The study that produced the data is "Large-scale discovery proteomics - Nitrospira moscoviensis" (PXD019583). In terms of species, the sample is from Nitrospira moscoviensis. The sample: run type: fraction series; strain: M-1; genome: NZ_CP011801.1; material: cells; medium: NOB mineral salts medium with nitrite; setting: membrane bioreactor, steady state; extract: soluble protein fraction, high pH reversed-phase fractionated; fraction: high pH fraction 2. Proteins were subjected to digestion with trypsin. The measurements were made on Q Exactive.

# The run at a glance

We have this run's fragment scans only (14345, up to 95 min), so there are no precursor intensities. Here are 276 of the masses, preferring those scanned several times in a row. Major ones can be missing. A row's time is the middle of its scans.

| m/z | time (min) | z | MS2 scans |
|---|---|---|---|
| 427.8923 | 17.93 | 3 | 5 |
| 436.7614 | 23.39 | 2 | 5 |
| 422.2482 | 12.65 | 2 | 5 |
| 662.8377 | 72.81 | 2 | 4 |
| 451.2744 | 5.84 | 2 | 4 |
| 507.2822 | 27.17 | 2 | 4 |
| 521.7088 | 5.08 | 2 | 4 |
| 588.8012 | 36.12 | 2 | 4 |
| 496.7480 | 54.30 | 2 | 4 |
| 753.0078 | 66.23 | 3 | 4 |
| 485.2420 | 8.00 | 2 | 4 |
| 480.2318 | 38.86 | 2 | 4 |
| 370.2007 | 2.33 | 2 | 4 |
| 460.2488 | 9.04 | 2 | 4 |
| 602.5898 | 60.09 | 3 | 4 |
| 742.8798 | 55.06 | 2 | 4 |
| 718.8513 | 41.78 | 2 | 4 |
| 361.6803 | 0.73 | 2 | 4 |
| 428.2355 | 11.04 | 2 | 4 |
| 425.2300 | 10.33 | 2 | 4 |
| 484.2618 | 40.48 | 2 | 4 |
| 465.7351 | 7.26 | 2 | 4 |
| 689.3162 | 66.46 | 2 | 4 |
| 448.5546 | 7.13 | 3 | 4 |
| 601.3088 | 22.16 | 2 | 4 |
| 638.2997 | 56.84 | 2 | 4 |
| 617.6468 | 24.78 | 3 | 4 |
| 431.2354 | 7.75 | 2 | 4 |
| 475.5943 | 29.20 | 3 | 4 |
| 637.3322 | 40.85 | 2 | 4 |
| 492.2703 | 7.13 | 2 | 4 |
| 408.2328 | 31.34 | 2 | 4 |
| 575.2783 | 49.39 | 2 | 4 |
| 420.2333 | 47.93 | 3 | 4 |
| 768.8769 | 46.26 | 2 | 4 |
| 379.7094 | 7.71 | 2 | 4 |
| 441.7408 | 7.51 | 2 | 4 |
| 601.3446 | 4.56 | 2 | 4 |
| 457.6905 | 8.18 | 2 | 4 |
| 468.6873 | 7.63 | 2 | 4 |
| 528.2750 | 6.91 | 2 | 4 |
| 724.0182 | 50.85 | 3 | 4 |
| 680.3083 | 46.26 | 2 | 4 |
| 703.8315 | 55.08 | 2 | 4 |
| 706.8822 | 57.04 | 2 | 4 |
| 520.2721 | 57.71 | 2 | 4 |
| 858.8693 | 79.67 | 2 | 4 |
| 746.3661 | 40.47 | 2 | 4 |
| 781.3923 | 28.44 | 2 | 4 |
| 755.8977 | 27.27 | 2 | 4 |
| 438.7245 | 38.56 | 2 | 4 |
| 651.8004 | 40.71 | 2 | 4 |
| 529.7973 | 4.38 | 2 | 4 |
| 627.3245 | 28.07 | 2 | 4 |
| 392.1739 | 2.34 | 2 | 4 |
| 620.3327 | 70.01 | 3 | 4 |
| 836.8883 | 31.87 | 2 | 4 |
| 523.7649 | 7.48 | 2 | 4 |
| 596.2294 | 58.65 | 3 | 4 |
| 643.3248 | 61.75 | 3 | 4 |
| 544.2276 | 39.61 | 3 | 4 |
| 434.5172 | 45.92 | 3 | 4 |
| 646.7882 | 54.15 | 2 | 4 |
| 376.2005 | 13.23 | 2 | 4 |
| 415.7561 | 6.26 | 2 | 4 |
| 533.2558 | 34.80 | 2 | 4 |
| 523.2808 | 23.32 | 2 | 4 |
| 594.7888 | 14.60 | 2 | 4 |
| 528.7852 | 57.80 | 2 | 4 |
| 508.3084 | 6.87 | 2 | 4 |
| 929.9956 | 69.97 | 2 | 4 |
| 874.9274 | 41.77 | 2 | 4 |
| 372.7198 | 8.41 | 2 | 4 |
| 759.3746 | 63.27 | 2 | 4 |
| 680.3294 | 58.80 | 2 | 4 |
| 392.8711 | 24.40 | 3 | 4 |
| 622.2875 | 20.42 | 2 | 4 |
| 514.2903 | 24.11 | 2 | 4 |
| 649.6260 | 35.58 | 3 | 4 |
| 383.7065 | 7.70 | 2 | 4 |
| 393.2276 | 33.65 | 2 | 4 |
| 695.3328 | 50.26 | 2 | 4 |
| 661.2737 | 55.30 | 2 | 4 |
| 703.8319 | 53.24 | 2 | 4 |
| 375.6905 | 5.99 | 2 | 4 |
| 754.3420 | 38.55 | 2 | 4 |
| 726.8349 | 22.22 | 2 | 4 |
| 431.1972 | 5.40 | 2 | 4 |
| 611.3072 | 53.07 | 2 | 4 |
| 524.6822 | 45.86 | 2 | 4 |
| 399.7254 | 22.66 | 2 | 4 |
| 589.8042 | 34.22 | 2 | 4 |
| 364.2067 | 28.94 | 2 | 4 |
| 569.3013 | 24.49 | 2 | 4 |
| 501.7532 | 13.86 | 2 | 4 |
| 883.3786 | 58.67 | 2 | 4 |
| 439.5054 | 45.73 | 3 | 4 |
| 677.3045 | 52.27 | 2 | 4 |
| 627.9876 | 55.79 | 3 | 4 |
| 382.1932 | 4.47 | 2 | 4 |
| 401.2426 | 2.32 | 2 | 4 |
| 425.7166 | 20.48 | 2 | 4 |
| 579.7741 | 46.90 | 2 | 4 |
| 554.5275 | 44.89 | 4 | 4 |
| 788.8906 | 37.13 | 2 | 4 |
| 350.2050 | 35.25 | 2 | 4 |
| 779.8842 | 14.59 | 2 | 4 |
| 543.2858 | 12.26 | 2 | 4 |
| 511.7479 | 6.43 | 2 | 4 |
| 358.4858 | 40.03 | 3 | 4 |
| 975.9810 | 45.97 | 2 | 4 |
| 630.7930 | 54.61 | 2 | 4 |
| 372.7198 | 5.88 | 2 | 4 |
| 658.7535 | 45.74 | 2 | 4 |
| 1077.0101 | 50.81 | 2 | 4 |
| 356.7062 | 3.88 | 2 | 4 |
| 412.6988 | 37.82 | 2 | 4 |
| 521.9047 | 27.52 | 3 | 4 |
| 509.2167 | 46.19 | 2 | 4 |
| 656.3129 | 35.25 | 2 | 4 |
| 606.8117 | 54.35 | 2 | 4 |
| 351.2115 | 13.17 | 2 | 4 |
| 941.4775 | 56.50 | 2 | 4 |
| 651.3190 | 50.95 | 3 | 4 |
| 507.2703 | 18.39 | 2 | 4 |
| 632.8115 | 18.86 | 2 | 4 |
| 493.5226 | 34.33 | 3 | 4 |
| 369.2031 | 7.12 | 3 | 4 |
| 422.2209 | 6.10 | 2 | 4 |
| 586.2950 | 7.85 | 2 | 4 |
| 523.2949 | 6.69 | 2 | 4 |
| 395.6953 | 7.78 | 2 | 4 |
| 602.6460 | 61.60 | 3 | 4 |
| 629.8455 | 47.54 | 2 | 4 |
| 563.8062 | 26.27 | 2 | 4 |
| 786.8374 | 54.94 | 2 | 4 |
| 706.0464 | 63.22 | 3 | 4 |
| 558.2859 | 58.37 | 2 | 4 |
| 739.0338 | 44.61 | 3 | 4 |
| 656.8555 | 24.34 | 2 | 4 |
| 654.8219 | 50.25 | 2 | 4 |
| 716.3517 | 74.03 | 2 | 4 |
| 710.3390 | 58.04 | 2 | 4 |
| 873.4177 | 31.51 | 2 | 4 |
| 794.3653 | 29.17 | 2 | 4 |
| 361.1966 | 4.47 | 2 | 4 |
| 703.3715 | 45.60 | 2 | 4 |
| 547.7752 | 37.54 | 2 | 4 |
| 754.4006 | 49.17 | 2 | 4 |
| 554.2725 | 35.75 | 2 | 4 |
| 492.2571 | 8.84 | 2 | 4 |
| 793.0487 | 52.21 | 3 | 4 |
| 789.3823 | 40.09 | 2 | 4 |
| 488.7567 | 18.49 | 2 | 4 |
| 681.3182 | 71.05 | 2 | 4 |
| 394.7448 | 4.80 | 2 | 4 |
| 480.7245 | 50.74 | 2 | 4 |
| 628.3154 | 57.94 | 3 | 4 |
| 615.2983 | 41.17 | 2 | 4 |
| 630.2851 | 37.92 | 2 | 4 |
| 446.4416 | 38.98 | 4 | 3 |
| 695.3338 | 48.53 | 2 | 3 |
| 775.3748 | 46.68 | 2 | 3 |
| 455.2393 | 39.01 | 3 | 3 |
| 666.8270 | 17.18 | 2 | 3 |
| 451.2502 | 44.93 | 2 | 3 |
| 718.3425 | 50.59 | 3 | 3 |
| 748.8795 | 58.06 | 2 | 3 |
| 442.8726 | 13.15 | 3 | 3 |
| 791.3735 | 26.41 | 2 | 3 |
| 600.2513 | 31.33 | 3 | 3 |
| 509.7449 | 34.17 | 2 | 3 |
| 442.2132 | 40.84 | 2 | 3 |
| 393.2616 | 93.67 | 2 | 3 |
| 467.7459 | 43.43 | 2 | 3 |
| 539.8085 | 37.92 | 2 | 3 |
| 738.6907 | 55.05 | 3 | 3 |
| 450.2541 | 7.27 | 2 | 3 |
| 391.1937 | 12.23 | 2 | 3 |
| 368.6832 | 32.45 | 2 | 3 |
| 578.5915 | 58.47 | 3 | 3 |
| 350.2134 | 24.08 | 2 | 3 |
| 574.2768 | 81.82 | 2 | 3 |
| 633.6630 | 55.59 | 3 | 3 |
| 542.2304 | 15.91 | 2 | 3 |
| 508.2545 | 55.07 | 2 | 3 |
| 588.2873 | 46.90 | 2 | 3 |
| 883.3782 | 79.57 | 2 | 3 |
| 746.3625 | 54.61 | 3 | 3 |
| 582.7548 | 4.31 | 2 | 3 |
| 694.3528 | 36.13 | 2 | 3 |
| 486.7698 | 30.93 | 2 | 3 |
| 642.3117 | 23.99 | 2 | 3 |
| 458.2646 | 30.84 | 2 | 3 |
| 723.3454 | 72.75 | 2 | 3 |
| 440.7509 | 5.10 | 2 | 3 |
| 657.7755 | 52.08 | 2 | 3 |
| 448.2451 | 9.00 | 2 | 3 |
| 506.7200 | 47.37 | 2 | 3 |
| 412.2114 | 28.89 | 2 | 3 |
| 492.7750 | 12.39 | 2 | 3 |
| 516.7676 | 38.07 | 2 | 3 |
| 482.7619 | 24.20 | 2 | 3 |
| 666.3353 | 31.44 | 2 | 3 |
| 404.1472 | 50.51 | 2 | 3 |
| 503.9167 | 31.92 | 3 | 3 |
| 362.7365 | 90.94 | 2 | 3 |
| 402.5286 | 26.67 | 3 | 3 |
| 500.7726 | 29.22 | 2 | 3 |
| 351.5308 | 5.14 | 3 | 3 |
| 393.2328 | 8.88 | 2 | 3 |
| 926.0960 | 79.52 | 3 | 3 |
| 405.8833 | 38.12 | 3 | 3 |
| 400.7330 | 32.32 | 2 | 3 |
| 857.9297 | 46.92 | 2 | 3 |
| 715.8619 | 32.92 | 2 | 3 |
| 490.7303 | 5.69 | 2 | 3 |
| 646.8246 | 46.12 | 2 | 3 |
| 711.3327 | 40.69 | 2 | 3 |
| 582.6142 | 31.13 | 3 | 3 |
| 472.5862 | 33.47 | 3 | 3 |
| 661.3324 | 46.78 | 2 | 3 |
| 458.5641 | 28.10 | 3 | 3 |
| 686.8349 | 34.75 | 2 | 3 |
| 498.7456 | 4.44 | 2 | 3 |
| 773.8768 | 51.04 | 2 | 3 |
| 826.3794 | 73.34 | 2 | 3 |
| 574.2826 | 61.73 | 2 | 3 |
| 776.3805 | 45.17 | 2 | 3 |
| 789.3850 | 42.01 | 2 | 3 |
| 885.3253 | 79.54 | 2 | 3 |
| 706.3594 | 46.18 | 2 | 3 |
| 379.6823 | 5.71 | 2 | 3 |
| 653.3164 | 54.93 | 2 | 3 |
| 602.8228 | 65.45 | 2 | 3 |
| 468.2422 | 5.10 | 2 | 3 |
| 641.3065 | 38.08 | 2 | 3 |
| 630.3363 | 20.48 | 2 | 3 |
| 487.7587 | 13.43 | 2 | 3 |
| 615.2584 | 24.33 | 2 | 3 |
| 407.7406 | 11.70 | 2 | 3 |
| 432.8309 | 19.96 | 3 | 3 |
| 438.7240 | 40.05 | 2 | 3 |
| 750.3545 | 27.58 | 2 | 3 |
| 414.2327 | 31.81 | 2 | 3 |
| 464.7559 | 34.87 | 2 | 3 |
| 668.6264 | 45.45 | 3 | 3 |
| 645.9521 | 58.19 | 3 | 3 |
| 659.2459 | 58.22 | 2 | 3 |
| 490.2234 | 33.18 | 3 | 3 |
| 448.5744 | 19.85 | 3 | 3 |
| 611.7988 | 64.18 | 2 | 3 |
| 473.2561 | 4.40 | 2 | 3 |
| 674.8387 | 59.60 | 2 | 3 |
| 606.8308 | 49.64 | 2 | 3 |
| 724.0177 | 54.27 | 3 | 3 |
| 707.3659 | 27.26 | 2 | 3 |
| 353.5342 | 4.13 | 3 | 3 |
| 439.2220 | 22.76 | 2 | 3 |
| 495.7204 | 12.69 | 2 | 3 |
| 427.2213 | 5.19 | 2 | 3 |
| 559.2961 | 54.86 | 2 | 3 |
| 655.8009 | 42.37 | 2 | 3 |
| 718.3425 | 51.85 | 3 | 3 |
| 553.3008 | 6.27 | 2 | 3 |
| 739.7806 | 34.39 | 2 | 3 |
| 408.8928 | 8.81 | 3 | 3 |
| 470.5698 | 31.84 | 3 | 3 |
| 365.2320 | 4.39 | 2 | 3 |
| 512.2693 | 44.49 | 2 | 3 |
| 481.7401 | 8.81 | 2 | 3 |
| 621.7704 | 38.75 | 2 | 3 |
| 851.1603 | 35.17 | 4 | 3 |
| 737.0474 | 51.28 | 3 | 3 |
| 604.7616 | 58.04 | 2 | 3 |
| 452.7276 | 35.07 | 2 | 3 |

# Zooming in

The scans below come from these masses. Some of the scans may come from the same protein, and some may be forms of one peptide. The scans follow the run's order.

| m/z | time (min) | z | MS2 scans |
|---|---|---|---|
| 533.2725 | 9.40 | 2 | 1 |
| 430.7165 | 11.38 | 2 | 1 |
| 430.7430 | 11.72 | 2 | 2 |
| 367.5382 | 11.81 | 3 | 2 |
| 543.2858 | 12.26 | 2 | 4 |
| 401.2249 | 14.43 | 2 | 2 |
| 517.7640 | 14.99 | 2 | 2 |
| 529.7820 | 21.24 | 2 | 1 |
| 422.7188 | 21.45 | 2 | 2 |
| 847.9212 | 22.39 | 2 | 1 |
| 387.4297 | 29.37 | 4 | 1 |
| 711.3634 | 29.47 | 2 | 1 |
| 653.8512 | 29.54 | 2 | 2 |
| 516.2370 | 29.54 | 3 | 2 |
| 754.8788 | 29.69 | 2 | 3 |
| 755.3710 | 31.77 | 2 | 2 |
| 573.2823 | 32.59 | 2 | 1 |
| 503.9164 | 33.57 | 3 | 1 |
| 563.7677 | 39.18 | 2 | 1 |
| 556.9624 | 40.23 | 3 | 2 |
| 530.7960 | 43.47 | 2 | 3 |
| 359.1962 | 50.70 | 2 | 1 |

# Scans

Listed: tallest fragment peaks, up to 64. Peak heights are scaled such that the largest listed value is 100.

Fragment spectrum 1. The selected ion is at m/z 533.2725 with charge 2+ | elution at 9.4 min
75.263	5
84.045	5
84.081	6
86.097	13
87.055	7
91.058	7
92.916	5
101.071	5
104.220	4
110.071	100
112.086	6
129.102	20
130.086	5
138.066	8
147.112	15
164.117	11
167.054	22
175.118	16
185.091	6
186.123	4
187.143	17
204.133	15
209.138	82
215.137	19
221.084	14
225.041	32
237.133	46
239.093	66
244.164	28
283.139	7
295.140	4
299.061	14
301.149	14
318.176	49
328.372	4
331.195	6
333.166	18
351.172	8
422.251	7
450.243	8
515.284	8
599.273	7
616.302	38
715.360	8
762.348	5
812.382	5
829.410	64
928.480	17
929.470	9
Ion assignments: 175.12 [y1] | 616.30 [y5] | 715.36 [y6] | 829.41 [y7] | 928.48 [y8] | 237.13 [b2] | 351.17 [b3] | 450.24 [b4] | 599.27 [y5-NH3] | 812.38 [y7-NH3] | 333.17 [b3-H2O] | 209.14 [a2] | 422.25 [a4] | 185.09 [internal PS] | 84.05 [immonium E-H2O] | 87.06 [immonium N] | 101.07 [immonium Q] | 110.07 [immonium H] | 112.09 [immonium R-NH3]
Putative IDs:
1. HVNVPSQER: 99%

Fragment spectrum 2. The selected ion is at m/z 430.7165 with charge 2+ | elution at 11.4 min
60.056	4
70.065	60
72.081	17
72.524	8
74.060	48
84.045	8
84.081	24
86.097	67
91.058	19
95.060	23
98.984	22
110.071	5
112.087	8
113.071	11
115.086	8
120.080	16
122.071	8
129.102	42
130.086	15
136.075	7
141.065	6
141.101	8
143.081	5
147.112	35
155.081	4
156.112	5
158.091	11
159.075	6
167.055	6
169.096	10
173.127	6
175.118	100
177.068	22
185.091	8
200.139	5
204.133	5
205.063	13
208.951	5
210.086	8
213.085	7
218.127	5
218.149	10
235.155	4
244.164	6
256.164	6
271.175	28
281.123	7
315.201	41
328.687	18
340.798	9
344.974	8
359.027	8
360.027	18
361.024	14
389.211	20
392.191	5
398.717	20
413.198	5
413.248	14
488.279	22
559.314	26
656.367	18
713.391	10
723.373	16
Ion assignments: 175.12 [y1] | 389.21 [y3] | 488.28 [y4] | 559.31 [y5] | 656.37 [y6] | 328.69 [y6(2+)] | 713.39 [y7] | 205.06 [b2] | 158.09 [y1-NH3] | 141.07 [b2-CH4SO] | 177.07 [a2] | 398.72 [precursor-CH4SO(2+)] | 70.07 [immonium P] | 72.08 [immonium V] | 112.09 [immonium R-NH3]
Putative IDs:
1. M(ox)GPAVVDR: 99%

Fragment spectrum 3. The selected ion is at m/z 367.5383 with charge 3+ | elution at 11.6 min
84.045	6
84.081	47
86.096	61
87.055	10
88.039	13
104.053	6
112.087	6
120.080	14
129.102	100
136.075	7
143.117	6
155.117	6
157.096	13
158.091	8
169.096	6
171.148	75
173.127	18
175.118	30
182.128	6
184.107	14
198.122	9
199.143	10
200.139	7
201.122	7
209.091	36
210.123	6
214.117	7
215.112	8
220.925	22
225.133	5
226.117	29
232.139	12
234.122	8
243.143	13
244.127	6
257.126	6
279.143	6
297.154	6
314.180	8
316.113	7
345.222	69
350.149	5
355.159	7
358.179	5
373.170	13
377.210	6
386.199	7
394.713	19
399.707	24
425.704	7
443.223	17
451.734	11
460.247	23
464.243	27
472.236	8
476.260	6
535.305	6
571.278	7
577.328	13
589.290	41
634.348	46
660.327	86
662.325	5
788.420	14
Ion assignments: 175.12 [y1] | 232.14 [y2] | 345.22 [y3] | 460.25 [y4] | 589.29 [y5] | 660.33 [y6] | 788.42 [y7] | 394.71 [y7(2+)] | 451.73 [y8(2+)] | 199.14 [b2] | 158.09 [y1-NH3] | 215.11 [y2-NH3] | 443.22 [y4-NH3] | 571.28 [y5-H2O] | 386.20 [y7-NH3(2+)] | 171.15 [a2] | 200.14 [internal KA] | 214.12 [internal VN] | 243.14 [internal NK] | 314.18 [internal NKA] | 316.11 [internal AED] | 84.05 [immonium E-H2O] | 84.08 [immonium K-NH3] | 86.10 [immonium L/I] | 87.06 [immonium N] | 88.04 [immonium D] | 112.09 [immonium R-NH3]
Putative IDs:
1. VVNKAEDLGR: 99%

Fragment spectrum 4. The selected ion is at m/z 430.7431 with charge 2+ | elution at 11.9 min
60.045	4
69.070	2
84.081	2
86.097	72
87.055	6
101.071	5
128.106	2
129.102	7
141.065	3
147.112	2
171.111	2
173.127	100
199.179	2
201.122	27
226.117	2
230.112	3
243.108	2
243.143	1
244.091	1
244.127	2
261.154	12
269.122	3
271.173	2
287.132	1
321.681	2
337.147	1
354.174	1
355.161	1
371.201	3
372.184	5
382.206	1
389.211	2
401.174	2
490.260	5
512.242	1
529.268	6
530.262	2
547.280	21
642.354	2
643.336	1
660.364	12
Ion assignments: 147.11 [y1] | 261.15 [y2] | 389.21 [y3] | 490.26 [y4] | 547.28 [y5] | 660.36 [y6] | 201.12 [b2] | 129.10 [y1-H2O] | 243.14 [y2-H2O] | 244.13 [y2-NH3] | 371.20 [y3-H2O] | 372.18 [y3-NH3] | 529.27 [y5-H2O] | 642.35 [y6-H2O] | 643.34 [y6-NH3] | 321.68 [y6-H2O(2+)] | 60.05 [a1] | 173.13 [a2] | 171.11 [internal IG] | 230.11 [internal TQ] | 243.11 [internal QN] | 269.12 [internal GTQ-H2O] | 287.13 [internal GTQ] | 401.17 [internal GTQN] | 84.08 [immonium K-NH3] | 86.10 [immonium L/I] | 87.06 [immonium N] | 101.07 [immonium Q]
Putative IDs:
1. SLIGTQNK: 99%

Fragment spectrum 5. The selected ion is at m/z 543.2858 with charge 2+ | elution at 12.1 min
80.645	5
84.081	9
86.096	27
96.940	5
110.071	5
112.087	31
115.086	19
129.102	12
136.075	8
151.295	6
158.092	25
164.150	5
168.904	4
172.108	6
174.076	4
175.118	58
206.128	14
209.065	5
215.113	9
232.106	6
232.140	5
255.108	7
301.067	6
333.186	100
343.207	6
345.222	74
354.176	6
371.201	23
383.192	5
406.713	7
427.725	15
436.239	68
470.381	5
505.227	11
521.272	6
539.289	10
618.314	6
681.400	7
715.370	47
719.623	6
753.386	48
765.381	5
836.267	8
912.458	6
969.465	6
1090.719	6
Ion assignments: 175.12 [y1] | 232.14 [y2] | 333.19 [y3] | 618.31 [y6] | 715.37 [y7] | 436.24 [y8(2+)] | 371.20 [b3] | 753.39 [b7] | 158.09 [y1-NH3] | 215.11 [y2-NH3] | 969.47 [y9-NH3] | 354.18 [b3-NH3] | 343.21 [a3] | 383.19 [internal PLGD] | 86.10 [immonium L/I] | 112.09 [immonium R-NH3]
Putative IDs:
1. VDRPLGDTGR: 99%

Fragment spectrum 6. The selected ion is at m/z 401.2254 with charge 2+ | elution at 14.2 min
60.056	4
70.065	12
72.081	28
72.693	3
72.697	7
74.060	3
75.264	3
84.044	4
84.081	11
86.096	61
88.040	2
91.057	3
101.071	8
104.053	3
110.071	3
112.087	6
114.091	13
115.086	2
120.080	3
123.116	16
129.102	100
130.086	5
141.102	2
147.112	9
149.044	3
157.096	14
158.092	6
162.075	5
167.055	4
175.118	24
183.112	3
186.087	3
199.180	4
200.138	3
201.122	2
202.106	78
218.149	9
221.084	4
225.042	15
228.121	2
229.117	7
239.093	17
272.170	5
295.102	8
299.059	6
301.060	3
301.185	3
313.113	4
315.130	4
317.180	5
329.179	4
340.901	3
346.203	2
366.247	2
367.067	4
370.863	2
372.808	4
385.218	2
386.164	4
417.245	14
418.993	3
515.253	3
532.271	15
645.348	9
Ion assignments: 147.11 [y1] | 218.15 [y2] | 346.20 [y3] | 417.25 [y4] | 532.27 [y5] | 645.35 [y6] | 157.10 [b2] | 130.09 [y1-NH3] | 200.14 [y2-H2O] | 201.12 [y2-NH3] | 329.18 [y3-NH3] | 129.10 [a2] | 229.12 [internal LD] | 315.13 [internal DAQ] | 386.16 [internal DAQA] | 72.08 [immonium V] | 84.04 [immonium Q-NH3] | 84.08 [immonium K-NH3] | 86.10 [immonium L/I] | 88.04 [immonium D] | 101.07 [immonium Q]
Putative IDs:
1. GVLDAQAK: 99%

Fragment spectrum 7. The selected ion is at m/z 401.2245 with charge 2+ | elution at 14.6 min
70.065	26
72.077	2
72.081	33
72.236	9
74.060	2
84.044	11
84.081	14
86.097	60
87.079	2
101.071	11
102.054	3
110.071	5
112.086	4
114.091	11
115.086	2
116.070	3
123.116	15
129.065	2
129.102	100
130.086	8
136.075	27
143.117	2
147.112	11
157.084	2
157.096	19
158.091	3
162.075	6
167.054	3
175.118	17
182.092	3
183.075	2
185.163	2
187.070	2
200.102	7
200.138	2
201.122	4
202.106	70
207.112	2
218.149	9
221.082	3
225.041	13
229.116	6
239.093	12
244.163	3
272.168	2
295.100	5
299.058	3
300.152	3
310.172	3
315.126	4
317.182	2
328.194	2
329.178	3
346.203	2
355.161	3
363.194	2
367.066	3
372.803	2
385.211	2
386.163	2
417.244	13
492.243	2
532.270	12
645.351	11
The same precursor as scan 6 and at about the same time. Shared peaks include scan 6's b2, y1, y2, y3, y4, y5 and y6.
Ion assignments: 147.11 [y1] | 218.15 [y2] | 346.20 [y3] | 417.24 [y4] | 532.27 [y5] | 645.35 [y6] | 157.10 [b2] | 130.09 [y1-NH3] | 200.14 [y2-H2O] | 201.12 [y2-NH3] | 328.19 [y3-H2O] | 329.18 [y3-NH3] | 129.10 [a2] | 187.07 [internal DA] | 200.10 [internal AQ] | 229.12 [internal LD] | 300.15 [internal LDA] | 315.13 [internal DAQ] | 386.16 [internal DAQA] | 72.08 [immonium V] | 84.04 [immonium Q-NH3] | 84.08 [immonium K-NH3] | 86.10 [immonium L/I] | 101.07 [immonium Q]
Putative IDs:
1. GVLDAQAK: 99%

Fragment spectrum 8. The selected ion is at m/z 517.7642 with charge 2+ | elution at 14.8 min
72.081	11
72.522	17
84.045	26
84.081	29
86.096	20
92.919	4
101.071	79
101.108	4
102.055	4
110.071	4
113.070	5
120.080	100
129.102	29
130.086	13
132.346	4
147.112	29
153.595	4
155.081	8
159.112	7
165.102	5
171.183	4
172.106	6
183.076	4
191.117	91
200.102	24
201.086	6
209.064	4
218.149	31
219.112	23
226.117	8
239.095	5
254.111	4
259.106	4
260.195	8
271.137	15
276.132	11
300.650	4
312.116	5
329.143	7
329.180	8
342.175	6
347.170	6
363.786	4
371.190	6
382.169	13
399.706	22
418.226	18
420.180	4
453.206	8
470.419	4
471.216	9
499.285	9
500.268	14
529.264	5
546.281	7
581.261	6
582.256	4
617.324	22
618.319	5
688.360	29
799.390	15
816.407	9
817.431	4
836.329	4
Ion assignments: 147.11 [y1] | 218.15 [y2] | 418.23 [y4] | 546.28 [y5] | 617.32 [y6] | 688.36 [y7] | 816.41 [y8] | 219.11 [b2] | 347.17 [b3] | 129.10 [y1-H2O] | 130.09 [y1-NH3] | 329.18 [y3-H2O] | 529.26 [y5-NH3] | 300.65 [y6-NH3(2+)] | 799.39 [y8-NH3] | 399.71 [y8-H2O(2+)] | 191.12 [a2] | 172.11 [internal QA-CO] | 183.08 [internal AE-H2O] | 200.10 [internal QA] | 201.09 [internal AE] | 271.14 [internal QAA] | 276.13 [internal FQ] | 329.14 [internal QAE] | 342.18 [internal AAQA] | 84.05 [immonium E-H2O] | 84.08 [immonium K-NH3] | 101.07 [immonium Q] | 101.11 [immonium K] | 102.06 [immonium E] | 120.08 [immonium F]
Putative IDs:
1. AFQAAQAEAK: 99%

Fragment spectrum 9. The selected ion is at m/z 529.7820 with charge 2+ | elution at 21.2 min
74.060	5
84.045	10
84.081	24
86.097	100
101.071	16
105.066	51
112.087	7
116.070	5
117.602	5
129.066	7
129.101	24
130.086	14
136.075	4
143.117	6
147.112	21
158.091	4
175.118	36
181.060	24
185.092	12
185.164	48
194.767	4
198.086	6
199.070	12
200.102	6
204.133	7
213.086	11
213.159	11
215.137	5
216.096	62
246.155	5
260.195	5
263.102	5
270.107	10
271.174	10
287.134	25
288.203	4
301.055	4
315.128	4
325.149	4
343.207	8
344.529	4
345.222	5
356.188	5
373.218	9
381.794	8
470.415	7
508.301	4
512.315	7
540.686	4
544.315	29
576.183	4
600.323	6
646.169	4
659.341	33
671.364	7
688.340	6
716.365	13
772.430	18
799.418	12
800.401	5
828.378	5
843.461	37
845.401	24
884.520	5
Ion assignments: 175.12 [y1] | 246.16 [y2] | 345.22 [y3] | 544.32 [y5] | 659.34 [y6] | 772.43 [y7] | 843.46 [y8] | 216.10 [b2] | 287.13 [b3] | 158.09 [y1-NH3] | 198.09 [b2-H2O] | 199.07 [b2-NH3] | 270.11 [b3-NH3] | 200.10 [internal QA] | 315.13 [internal DAQ] | 84.05 [immonium Q-NH3] | 86.10 [immonium L/I] | 101.07 [immonium Q] | 112.09 [immonium R-NH3]
Putative IDs:
1. SQALDAQVAR: 99%

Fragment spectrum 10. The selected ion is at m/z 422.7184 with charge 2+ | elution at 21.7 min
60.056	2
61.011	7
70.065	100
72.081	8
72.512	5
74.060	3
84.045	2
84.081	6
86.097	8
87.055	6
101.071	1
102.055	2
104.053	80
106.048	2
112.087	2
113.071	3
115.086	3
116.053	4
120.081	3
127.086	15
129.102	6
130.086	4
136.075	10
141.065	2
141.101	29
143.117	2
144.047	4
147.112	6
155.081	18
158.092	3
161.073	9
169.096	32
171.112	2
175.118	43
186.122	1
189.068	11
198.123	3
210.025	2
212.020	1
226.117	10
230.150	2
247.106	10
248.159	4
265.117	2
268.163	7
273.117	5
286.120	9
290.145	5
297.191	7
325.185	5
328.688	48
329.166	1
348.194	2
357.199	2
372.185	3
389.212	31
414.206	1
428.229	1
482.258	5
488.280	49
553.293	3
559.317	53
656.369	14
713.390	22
Relative to scan 2, the neutral mass is about 16.00 Da lighter. Recurring here: scan 2's y1, y3, y4, y5, y6, y6(2+) and y7. Shifted by that mass: that scan's b2 to 189.07.
Ion assignments: 175.12 [y1] | 290.15 [y2] | 389.21 [y3] | 488.28 [y4] | 559.32 [y5] | 656.37 [y6] | 328.69 [y6(2+)] | 713.39 [y7] | 357.20 [y7(2+)] | 189.07 [b2] | 286.12 [b3] | 158.09 [y1-NH3] | 273.12 [y2-NH3] | 372.19 [y3-NH3] | 348.19 [y7-H2O(2+)] | 161.07 [a2] | 414.21 [precursor-NH3(2+)] | 127.09 [internal GP-CO] | 141.10 [internal PA-CO] | 143.12 [internal AV-CO] | 155.08 [internal GP] | 169.10 [internal PA] | 171.11 [internal AV] | 226.12 [internal GPA] | 268.16 [internal PAV] | 325.19 [internal GPAV] | 482.26 [internal PAVVD] | 70.07 [immonium P] | 72.08 [immonium V] | 104.05 [immonium M] | 112.09 [immonium R-NH3]
Putative IDs:
1. MGPAVVDR: 99%

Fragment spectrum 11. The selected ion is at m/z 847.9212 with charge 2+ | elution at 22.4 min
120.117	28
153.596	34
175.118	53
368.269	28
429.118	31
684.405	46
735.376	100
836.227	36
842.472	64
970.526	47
Ion assignments: 175.12 [y1] | 684.41 [y6] | 842.47 [y8] | 970.53 [y9]
Putative IDs:
1. SAAEQTHQASPEVIAR: 90%

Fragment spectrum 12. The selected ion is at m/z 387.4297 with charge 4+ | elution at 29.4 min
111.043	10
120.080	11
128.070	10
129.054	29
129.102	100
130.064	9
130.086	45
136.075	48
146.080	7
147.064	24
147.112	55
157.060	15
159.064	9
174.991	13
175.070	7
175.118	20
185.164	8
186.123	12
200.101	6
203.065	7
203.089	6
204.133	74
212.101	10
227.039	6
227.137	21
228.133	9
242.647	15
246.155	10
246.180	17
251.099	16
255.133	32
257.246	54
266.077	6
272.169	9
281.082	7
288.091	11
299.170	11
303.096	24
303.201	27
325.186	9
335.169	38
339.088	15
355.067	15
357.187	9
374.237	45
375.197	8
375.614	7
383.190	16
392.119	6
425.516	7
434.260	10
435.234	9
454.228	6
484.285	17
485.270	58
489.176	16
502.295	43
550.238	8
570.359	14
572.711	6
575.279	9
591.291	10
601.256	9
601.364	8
Ion assignments: 147.11 [y1] | 246.18 [y2] | 570.36 [y5] | 591.29 [y11(2+)] | 203.07 [b2] | 489.18 [b9(2+)] | 129.10 [y1-H2O] | 130.09 [y1-NH3] | 175.07 [a2] | 136.08 [immonium Y]
Putative IDs:
1. SDYGTDTAKPNLVK with a calcium ion in place of two protons (+37.947 Da); the site is not settled: 40%

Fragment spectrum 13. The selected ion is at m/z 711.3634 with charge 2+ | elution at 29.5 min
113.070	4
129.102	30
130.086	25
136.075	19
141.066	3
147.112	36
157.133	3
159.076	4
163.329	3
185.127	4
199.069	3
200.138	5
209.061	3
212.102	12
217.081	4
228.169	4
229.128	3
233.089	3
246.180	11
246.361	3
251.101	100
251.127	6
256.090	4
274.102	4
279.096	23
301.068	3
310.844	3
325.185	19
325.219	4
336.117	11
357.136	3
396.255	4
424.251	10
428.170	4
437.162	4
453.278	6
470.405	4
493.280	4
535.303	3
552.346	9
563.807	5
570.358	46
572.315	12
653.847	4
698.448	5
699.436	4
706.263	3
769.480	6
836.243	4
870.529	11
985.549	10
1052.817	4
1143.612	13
Ion assignments: 147.11 [y1] | 246.18 [y2] | 570.36 [y5] | 698.45 [y6] | 769.48 [y7] | 870.53 [y8] | 985.55 [y9] | 493.28 [y9(2+)] | 1143.61 [y11] | 572.32 [y11(2+)] | 653.85 [y12(2+)] | 279.10 [b2] | 336.12 [b3] | 437.16 [b4] | 129.10 [y1-H2O] | 130.09 [y1-NH3] | 228.17 [y2-H2O] | 535.30 [y10-NH3(2+)] | 563.81 [y11-NH3(2+)] | 706.26 [b7-H2O] | 251.10 [a2] | 141.07 [internal GT-H2O] | 159.08 [internal GT] | 199.07 [internal TD-H2O] | 200.14 [internal AK] | 212.10 [internal PN] | 217.08 [internal TD] | 256.09 [internal GTD-H2O] | 274.10 [internal GTD] | 325.19 [internal PNL] | 424.25 [internal PNLV] | 453.28 [internal KPNL] | 136.08 [immonium Y]
Putative IDs:
1. DYGTDTAKPNLVK: 99%

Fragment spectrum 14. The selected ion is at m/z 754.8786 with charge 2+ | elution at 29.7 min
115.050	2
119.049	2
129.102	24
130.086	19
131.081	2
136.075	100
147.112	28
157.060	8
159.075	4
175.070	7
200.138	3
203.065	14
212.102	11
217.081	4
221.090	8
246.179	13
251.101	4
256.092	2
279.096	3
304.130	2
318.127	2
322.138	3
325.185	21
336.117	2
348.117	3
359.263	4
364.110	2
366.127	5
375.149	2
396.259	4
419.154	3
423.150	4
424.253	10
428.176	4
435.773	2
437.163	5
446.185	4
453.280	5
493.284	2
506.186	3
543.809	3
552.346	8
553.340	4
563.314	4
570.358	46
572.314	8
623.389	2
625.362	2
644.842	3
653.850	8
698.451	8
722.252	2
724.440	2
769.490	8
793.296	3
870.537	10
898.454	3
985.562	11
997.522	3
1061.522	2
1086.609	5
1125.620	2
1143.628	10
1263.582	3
Compared with scan 13, the neutral mass is about 87.03 Da heavier. Shared peaks include that scan's y6, y7, y8, y9, y9(2+), y11, y11(2+) and y12(2+). Moved by the same mass: scan 13's b2 to 366.13 (b3 here), b3 to 423.15 (b4 here).
Ion assignments: 147.11 [y1] | 246.18 [y2] | 359.26 [y3] | 570.36 [y5] | 698.45 [y6] | 769.49 [y7] | 870.54 [y8] | 435.77 [y8(2+)] | 985.56 [y9] | 493.28 [y9(2+)] | 1086.61 [y10] | 543.81 [y10(2+)] | 1143.63 [y11] | 572.31 [y11(2+)] | 653.85 [y12(2+)] | 203.07 [b2] | 366.13 [b3] | 423.15 [b4] | 1263.58 [b12] | 129.10 [y1-H2O] | 130.09 [y1-NH3] | 1125.62 [y11-H2O] | 563.31 [y11-H2O(2+)] | 644.84 [y12-H2O(2+)] | 348.12 [b3-H2O] | 506.19 [b5-H2O] | 722.25 [b7-H2O] | 793.30 [b8-H2O] | 175.07 [a2] | 131.08 [internal GT-CO] | 159.08 [internal GT] | 200.14 [internal AK] | 212.10 [internal PN] | 217.08 [internal TD] | 221.09 [internal YG] | 251.10 [internal DY-CO] | 279.10 [internal DY] | 304.13 [internal YGT-H2O] | 318.13 [internal TDT] | 322.14 [internal YGT] | 325.19 [internal PNL] | 336.12 [internal DYG] | 375.15 [internal GTDT] | 424.25 [internal PNLV] | 437.16 [internal DYGT] | 453.28 [internal KPNL] | 136.08 [immonium Y]
Putative IDs:
1. SDYGTDTAKPNLVK: 99%

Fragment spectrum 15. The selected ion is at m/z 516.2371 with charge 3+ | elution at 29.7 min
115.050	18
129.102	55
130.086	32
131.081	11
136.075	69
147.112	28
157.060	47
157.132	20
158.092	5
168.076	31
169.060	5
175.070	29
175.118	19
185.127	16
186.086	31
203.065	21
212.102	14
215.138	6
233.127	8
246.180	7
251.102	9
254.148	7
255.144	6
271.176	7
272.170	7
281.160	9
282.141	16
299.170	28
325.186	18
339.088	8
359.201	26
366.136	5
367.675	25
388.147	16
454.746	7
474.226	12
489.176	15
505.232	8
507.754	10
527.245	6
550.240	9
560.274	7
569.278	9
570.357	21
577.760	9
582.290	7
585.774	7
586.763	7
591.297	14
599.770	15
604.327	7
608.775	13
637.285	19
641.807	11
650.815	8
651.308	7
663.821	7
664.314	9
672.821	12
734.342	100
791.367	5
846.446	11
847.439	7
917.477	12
Ion assignments: 147.11 [y1] | 246.18 [y2] | 570.36 [y5] | 591.30 [y11(2+)] | 672.82 [y12(2+)] | 203.07 [b2] | 489.18 [b9(2+)] | 129.10 [y1-H2O] | 130.09 [y1-NH3] | 582.29 [y11-H2O(2+)] | 663.82 [y12-H2O(2+)] | 664.31 [y12-NH3(2+)] | 175.07 [a2] | 325.19 [internal PNL] | 136.08 [immonium Y]
Putative IDs:
1. SDYGTDTAKPNLVK and a calcium ion in place of two protons (+37.947 Da), position not fixed by the fragments: 40%

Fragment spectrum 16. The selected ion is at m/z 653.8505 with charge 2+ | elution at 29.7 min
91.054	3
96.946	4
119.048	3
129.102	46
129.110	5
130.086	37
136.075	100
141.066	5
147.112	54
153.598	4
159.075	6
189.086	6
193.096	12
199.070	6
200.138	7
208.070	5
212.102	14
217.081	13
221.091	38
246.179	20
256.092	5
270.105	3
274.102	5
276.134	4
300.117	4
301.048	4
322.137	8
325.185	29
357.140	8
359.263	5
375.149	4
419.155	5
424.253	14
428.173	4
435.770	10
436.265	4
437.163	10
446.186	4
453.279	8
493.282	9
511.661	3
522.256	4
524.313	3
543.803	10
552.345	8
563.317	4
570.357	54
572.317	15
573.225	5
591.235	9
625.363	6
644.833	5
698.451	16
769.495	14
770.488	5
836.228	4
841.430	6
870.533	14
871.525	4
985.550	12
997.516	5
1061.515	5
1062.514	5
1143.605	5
Against scan 13, the neutral mass is about 115.03 Da lighter. The peaks in common include that scan's y2, y5, y6, y7, y8, y9, y9(2+) and y11(2+). Moved by the same mass: that scan's b3 to 221.09 (b2 here), b4 to 322.14 (b3 here).
Ion assignments: 147.11 [y1] | 246.18 [y2] | 359.26 [y3] | 570.36 [y5] | 698.45 [y6] | 769.50 [y7] | 870.53 [y8] | 435.77 [y8(2+)] | 985.55 [y9] | 493.28 [y9(2+)] | 543.80 [y10(2+)] | 572.32 [y11(2+)] | 221.09 [b2] | 322.14 [b3] | 437.16 [b4] | 1061.52 [b10] | 129.10 [y1-H2O] | 130.09 [y1-NH3] | 563.32 [y11-H2O(2+)] | 419.16 [b4-H2O] | 591.24 [b6-H2O] | 522.26 [b10-H2O(2+)] | 193.10 [a2] | 141.07 [internal GT-H2O] | 159.08 [internal GT] | 189.09 [internal TD-CO] | 199.07 [internal TD-H2O] | 200.14 [internal AK] | 212.10 [internal PN] | 217.08 [internal TD] | 256.09 [internal GTD-H2O] | 274.10 [internal GTD] | 325.19 [internal PNL] | 375.15 [internal GTDT] | 424.25 [internal PNLV] | 453.28 [internal KPNL] | 136.08 [immonium Y] | 1062.51 [b10+i]
Putative IDs:
1. YGTDTAKPNLVK: 99%

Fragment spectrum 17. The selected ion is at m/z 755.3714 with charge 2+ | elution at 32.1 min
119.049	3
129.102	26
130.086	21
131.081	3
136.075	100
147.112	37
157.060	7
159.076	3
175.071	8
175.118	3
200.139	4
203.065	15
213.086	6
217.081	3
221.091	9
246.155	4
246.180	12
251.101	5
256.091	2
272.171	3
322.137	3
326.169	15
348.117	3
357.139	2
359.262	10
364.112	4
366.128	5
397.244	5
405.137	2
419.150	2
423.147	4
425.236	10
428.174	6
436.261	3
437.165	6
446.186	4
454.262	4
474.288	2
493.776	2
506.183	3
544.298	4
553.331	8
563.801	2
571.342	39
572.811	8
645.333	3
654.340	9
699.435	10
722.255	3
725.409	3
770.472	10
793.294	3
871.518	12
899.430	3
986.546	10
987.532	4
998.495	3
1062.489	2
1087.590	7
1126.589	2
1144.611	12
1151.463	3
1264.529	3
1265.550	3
Against scan 14, the neutral mass is about 0.99 Da heavier. Shared peaks include that scan's b2, b3, b4, y1, y2 and y3. Shifted by that mass, divided by the ion's charge: that scan's y5 to 571.34, y6 to 699.44, y7 to 770.47, y8 to 871.52, y8(2+) to 436.26.
Ion assignments: 147.11 [y1] | 246.18 [y2] | 359.26 [y3] | 474.29 [y4] | 571.34 [y5] | 699.44 [y6] | 770.47 [y7] | 871.52 [y8] | 436.26 [y8(2+)] | 986.55 [y9] | 493.78 [y9(2+)] | 1087.59 [y10] | 544.30 [y10(2+)] | 1144.61 [y11] | 572.81 [y11(2+)] | 654.34 [y12(2+)] | 203.07 [b2] | 366.13 [b3] | 423.15 [b4] | 129.10 [y1-H2O] | 130.09 [y1-NH3] | 563.80 [y11-H2O(2+)] | 645.33 [y12-H2O(2+)] | 348.12 [b3-H2O] | 405.14 [b4-H2O] | 506.18 [b5-H2O] | 722.26 [b7-H2O] | 793.29 [b8-H2O] | 175.07 [a2] | 131.08 [internal GT-CO] | 159.08 [internal GT] | 200.14 [internal AK] | 213.09 [internal PN(deam)] | 217.08 [internal TD] | 221.09 [internal YG] | 322.14 [internal YGT] | 326.17 [internal PN(deam)L] | 425.24 [internal PN(deam)LV] | 437.17 [internal DYGT] | 454.26 [internal KPN(deam)L] | 136.08 [immonium Y]
Putative IDs:
1. SDYGTDTAKPN(deam)LVK: 99%

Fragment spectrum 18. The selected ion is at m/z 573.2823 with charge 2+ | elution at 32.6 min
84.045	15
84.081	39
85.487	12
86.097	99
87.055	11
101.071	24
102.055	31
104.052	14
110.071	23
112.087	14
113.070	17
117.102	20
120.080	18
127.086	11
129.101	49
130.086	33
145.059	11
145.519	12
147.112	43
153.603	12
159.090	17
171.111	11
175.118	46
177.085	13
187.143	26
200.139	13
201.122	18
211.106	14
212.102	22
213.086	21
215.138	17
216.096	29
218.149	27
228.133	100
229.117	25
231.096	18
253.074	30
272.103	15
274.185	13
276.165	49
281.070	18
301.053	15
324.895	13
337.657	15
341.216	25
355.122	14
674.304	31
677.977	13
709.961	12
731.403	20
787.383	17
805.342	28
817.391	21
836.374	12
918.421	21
Ion assignments: 175.12 [y1] | 276.17 [y2] | 674.30 [y6] | 337.66 [y6(2+)] | 805.34 [y7] | 918.42 [y8] | 228.13 [b2] | 341.22 [b3] | 211.11 [b2-NH3] | 200.14 [a2] | 84.05 [immonium E-H2O] | 86.10 [immonium L/I] | 101.07 [immonium Q] | 102.06 [immonium E] | 104.05 [immonium M] | 112.09 [immonium R-NH3]
Putative IDs:
1. VQIMPEGDTR: 99%

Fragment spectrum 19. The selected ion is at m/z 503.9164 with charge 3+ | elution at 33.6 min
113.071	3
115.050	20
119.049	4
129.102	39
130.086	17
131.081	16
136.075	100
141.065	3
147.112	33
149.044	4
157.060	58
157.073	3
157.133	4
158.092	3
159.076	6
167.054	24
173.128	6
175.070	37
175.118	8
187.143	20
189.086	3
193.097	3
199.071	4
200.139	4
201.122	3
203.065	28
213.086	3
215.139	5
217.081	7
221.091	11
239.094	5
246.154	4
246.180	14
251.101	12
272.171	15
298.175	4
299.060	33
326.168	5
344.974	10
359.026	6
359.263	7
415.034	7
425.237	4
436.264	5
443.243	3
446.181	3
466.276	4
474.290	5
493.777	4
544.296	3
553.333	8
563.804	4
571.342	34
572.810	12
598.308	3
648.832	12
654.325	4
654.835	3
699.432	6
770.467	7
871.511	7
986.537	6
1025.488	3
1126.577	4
Same neutral mass as scan 17, in a different charge state. The peaks in common include scan 17's y6, y7, y8, y8(2+), y9, y9(2+), y10(2+) and y11(2+).
Ion assignments: 147.11 [y1] | 246.18 [y2] | 359.26 [y3] | 474.29 [y4] | 571.34 [y5] | 699.43 [y6] | 770.47 [y7] | 871.51 [y8] | 436.26 [y8(2+)] | 986.54 [y9] | 493.78 [y9(2+)] | 544.30 [y10(2+)] | 572.81 [y11(2+)] | 203.07 [b2] | 129.10 [y1-H2O] | 130.09 [y1-NH3] | 563.80 [y11-H2O(2+)] | 175.07 [a2] | 131.08 [internal GT-CO] | 141.07 [internal GT-H2O] | 159.08 [internal GT] | 189.09 [internal TD-CO] | 193.10 [internal YG-CO] | 199.07 [internal TD-H2O] | 200.14 [internal AK] | 213.09 [internal PN(deam)] | 217.08 [internal TD] | 221.09 [internal YG] | 326.17 [internal PN(deam)L] | 425.24 [internal PN(deam)LV] | 136.08 [immonium Y]
Putative IDs:
1. SDYGTDTAKPN(deam)LVK: 99%

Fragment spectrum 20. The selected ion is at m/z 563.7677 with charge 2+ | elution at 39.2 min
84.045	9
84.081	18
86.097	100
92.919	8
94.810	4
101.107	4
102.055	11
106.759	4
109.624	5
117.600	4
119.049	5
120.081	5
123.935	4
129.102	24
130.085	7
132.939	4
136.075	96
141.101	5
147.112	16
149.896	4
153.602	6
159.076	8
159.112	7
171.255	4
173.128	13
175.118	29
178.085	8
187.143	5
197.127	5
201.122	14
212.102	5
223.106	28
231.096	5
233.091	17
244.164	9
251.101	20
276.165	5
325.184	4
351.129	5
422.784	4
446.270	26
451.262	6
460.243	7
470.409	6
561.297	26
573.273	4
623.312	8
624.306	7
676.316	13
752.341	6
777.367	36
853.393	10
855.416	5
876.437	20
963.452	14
Ion assignments: 175.12 [y1] | 276.17 [y2] | 446.27 [y4] | 561.30 [y5] | 676.32 [y6] | 777.37 [y7] | 876.44 [y8] | 251.10 [b2] | 233.09 [b2-H2O] | 223.11 [a2] | 173.13 [internal VT-CO] | 201.12 [internal VT] | 86.10 [immonium L/I] | 136.08 [immonium Y]
Putative IDs:
1. YSVTDDGLTR: 99%

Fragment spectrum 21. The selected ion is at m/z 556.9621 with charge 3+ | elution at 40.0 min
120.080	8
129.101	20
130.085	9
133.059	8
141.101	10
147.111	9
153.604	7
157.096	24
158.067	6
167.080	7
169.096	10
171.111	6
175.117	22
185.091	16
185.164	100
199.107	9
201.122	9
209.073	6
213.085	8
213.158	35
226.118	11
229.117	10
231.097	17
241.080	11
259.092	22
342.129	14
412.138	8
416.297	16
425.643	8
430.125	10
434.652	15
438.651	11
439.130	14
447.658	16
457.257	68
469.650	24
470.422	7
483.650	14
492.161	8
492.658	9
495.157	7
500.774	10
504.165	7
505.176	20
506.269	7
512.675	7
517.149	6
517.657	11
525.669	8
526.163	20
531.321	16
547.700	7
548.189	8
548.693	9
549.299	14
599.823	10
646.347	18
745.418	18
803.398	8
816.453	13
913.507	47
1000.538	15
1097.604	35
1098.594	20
Ion assignments: 175.12 [y1] | 416.30 [y3] | 531.32 [y4] | 646.35 [y5] | 745.42 [y6] | 816.45 [y7] | 913.51 [y8] | 457.26 [y8(2+)] | 1000.54 [y9] | 500.77 [y9(2+)] | 549.30 [y10(2+)] | 599.82 [y11(2+)] | 213.16 [b2] | 185.16 [a2] | 141.10 [internal PA-CO] | 157.10 [internal PS-CO] | 167.08 [internal PS-H2O] | 169.10 [internal PA] | 171.11 [internal AV] | 185.09 [internal PS] | 199.11 [internal TP] | 201.12 [internal VE-CO] | 213.09 [internal ET-H2O] | 229.12 [internal VE] | 231.10 [internal ET] | 241.08 [internal EE-H2O] | 259.09 [internal EE]
Putative IDs:
1. LVEETPSPAVDDKLR: 99%

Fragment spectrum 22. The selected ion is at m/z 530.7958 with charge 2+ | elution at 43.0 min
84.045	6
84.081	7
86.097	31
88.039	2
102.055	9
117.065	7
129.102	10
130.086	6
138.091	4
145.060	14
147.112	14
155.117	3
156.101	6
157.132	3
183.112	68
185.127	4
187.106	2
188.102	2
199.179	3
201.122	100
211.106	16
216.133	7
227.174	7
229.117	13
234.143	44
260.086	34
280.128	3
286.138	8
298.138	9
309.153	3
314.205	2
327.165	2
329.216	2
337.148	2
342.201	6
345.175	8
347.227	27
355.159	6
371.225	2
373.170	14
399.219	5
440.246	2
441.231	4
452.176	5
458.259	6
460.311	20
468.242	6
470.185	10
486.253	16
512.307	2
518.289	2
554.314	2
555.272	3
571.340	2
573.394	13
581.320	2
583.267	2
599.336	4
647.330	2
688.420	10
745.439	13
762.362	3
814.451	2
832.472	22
Ion assignments: 147.11 [y1] | 234.14 [y2] | 347.23 [y3] | 460.31 [y4] | 573.39 [y5] | 688.42 [y6] | 745.44 [y7] | 832.47 [y8] | 229.12 [b2] | 373.17 [b4] | 129.10 [y1-H2O] | 130.09 [y1-NH3] | 216.13 [y2-H2O] | 329.22 [y3-H2O] | 211.11 [b2-H2O] | 298.14 [b3-H2O] | 355.16 [b4-H2O] | 470.19 [b5-H2O] | 583.27 [b6-H2O] | 102.06 [a1] | 201.12 [a2] | 345.18 [a4] | 117.07 [internal SG-CO] | 145.06 [internal SG] | 187.11 [internal VS] | 199.18 [internal IL-CO] | 227.17 [internal IL] | 260.09 [internal SGD] | 286.14 [internal GDI] | 314.21 [internal LLS] | 342.20 [internal DIL] | 399.22 [internal GDIL] | 84.05 [immonium E-H2O] | 84.08 [immonium K-NH3] | 86.10 [immonium L/I] | 88.04 [immonium D]
Putative IDs:
1. EVSGDILLSK: 99%

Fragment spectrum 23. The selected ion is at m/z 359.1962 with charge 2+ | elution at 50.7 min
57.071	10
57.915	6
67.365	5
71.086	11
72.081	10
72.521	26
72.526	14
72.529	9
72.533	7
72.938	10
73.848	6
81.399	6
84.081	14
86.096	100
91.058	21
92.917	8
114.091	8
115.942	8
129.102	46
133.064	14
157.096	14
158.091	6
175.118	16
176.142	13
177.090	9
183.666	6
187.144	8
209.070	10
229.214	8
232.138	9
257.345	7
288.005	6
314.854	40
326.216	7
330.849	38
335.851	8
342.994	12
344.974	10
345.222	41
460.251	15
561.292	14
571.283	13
Ion assignments: -
Putative IDs: unidentified

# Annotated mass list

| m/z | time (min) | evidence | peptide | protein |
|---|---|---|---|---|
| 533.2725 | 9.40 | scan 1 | HVNVPSQER | HIRAN domain family (A0A0K2GAB7) |
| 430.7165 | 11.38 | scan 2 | M(ox)GPAVVDR | HEAT repeat domain-containing protein (A0A0K2GJ22) |
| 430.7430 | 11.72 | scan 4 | SLIGTQNK | porA |
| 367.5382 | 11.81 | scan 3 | VVNKAEDLGR | accC |
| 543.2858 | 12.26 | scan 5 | VDRPLGDTGR | HEAT repeat domain-containing protein (A0A0K2GJ22) |
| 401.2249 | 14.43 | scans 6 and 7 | GVLDAQAK | HIRAN domain family (A0A0K2GAB7) |
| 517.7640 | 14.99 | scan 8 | AFQAAQAEAK | accC |
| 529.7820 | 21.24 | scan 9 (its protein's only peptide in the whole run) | SQALDAQVAR | Putative thiol oxidoreductase, DsbA family, FrnE subfamily (A0A0K2GBW5) (rests on one peptide) |
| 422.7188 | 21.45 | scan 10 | MGPAVVDR | HEAT repeat domain-containing protein (A0A0K2GJ22) |
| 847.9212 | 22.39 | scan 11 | SAAEQTHQASPEVIAR | D-xylulose 5-phosphate/D-fructose 6-phosphate phosphoketolase (A0A0K2GHE8) |
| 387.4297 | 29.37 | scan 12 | SDYGTDTAKPNLVK with a calcium ion in place of two protons (+37.947 Da); the site is not settled (only a guess) | Uncharacterized protein (A0A0K2GB67), if the peptide is right |
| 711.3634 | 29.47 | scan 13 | DYGTDTAKPNLVK | Uncharacterized protein (A0A0K2GB67) |
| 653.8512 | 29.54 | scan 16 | YGTDTAKPNLVK | Uncharacterized protein (A0A0K2GB67) |
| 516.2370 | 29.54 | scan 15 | SDYGTDTAKPNLVK and a calcium ion in place of two protons (+37.947 Da), position not fixed by the fragments (only a guess) | Uncharacterized protein (A0A0K2GB67), if the peptide is right |
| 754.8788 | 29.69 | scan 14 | SDYGTDTAKPNLVK | Uncharacterized protein (A0A0K2GB67) |
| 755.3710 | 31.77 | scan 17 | SDYGTDTAKPN(deam)LVK | Uncharacterized protein (A0A0K2GB67) |
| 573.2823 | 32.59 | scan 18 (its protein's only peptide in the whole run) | VQIMPEGDTR | katA (rests on one peptide) |
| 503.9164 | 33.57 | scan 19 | SDYGTDTAKPN(deam)LVK | Uncharacterized protein (A0A0K2GB67) |
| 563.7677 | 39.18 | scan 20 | YSVTDDGLTR | D-xylulose 5-phosphate/D-fructose 6-phosphate phosphoketolase (A0A0K2GHE8) |
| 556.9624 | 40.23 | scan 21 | LVEETPSPAVDDKLR | accC |
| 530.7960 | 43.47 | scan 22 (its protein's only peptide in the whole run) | EVSGDILLSK | Appr-1-p processing enzyme family protein (A0A0K2G7B8) (rests on one peptide) |
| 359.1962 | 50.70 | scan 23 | not assigned | - |

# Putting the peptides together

- Scans 1, 6 and 7: 2 peptides of HIRAN domain family (NITMOv2_1463, A0A0K2GAB7). These scans cover residues 46-53 and 147-155 of its 256 residues.
- Scans 2, 5 and 10: 2 peptides of HEAT repeat domain-containing protein (NITMOv2_4500, A0A0K2GJ22). These scans cover residues 92-99 and 434-443 of its 454 residues.
- Scans 3, 8 and 21: 3 peptides of Biotin carboxylase (accC, A0A0K2GCB2). These scans cover residues 170-189 and 238-252 of its 446 residues.
- Scans 11 and 20: 2 peptides of D-xylulose 5-phosphate/D-fructose 6-phosphate phosphoketolase (NITMOv2_3892, A0A0K2GHE8). These scans cover residues 160-169 and 706-721 of its 822 residues.
- Scans 13, 14, 16, 17 and 19: 3 peptides of Uncharacterized protein (NITMOv2_1768, A0A0K2GB67). These scans cover residues 232-245 of its 248 residues. Scans 12 and 15 may belong here too.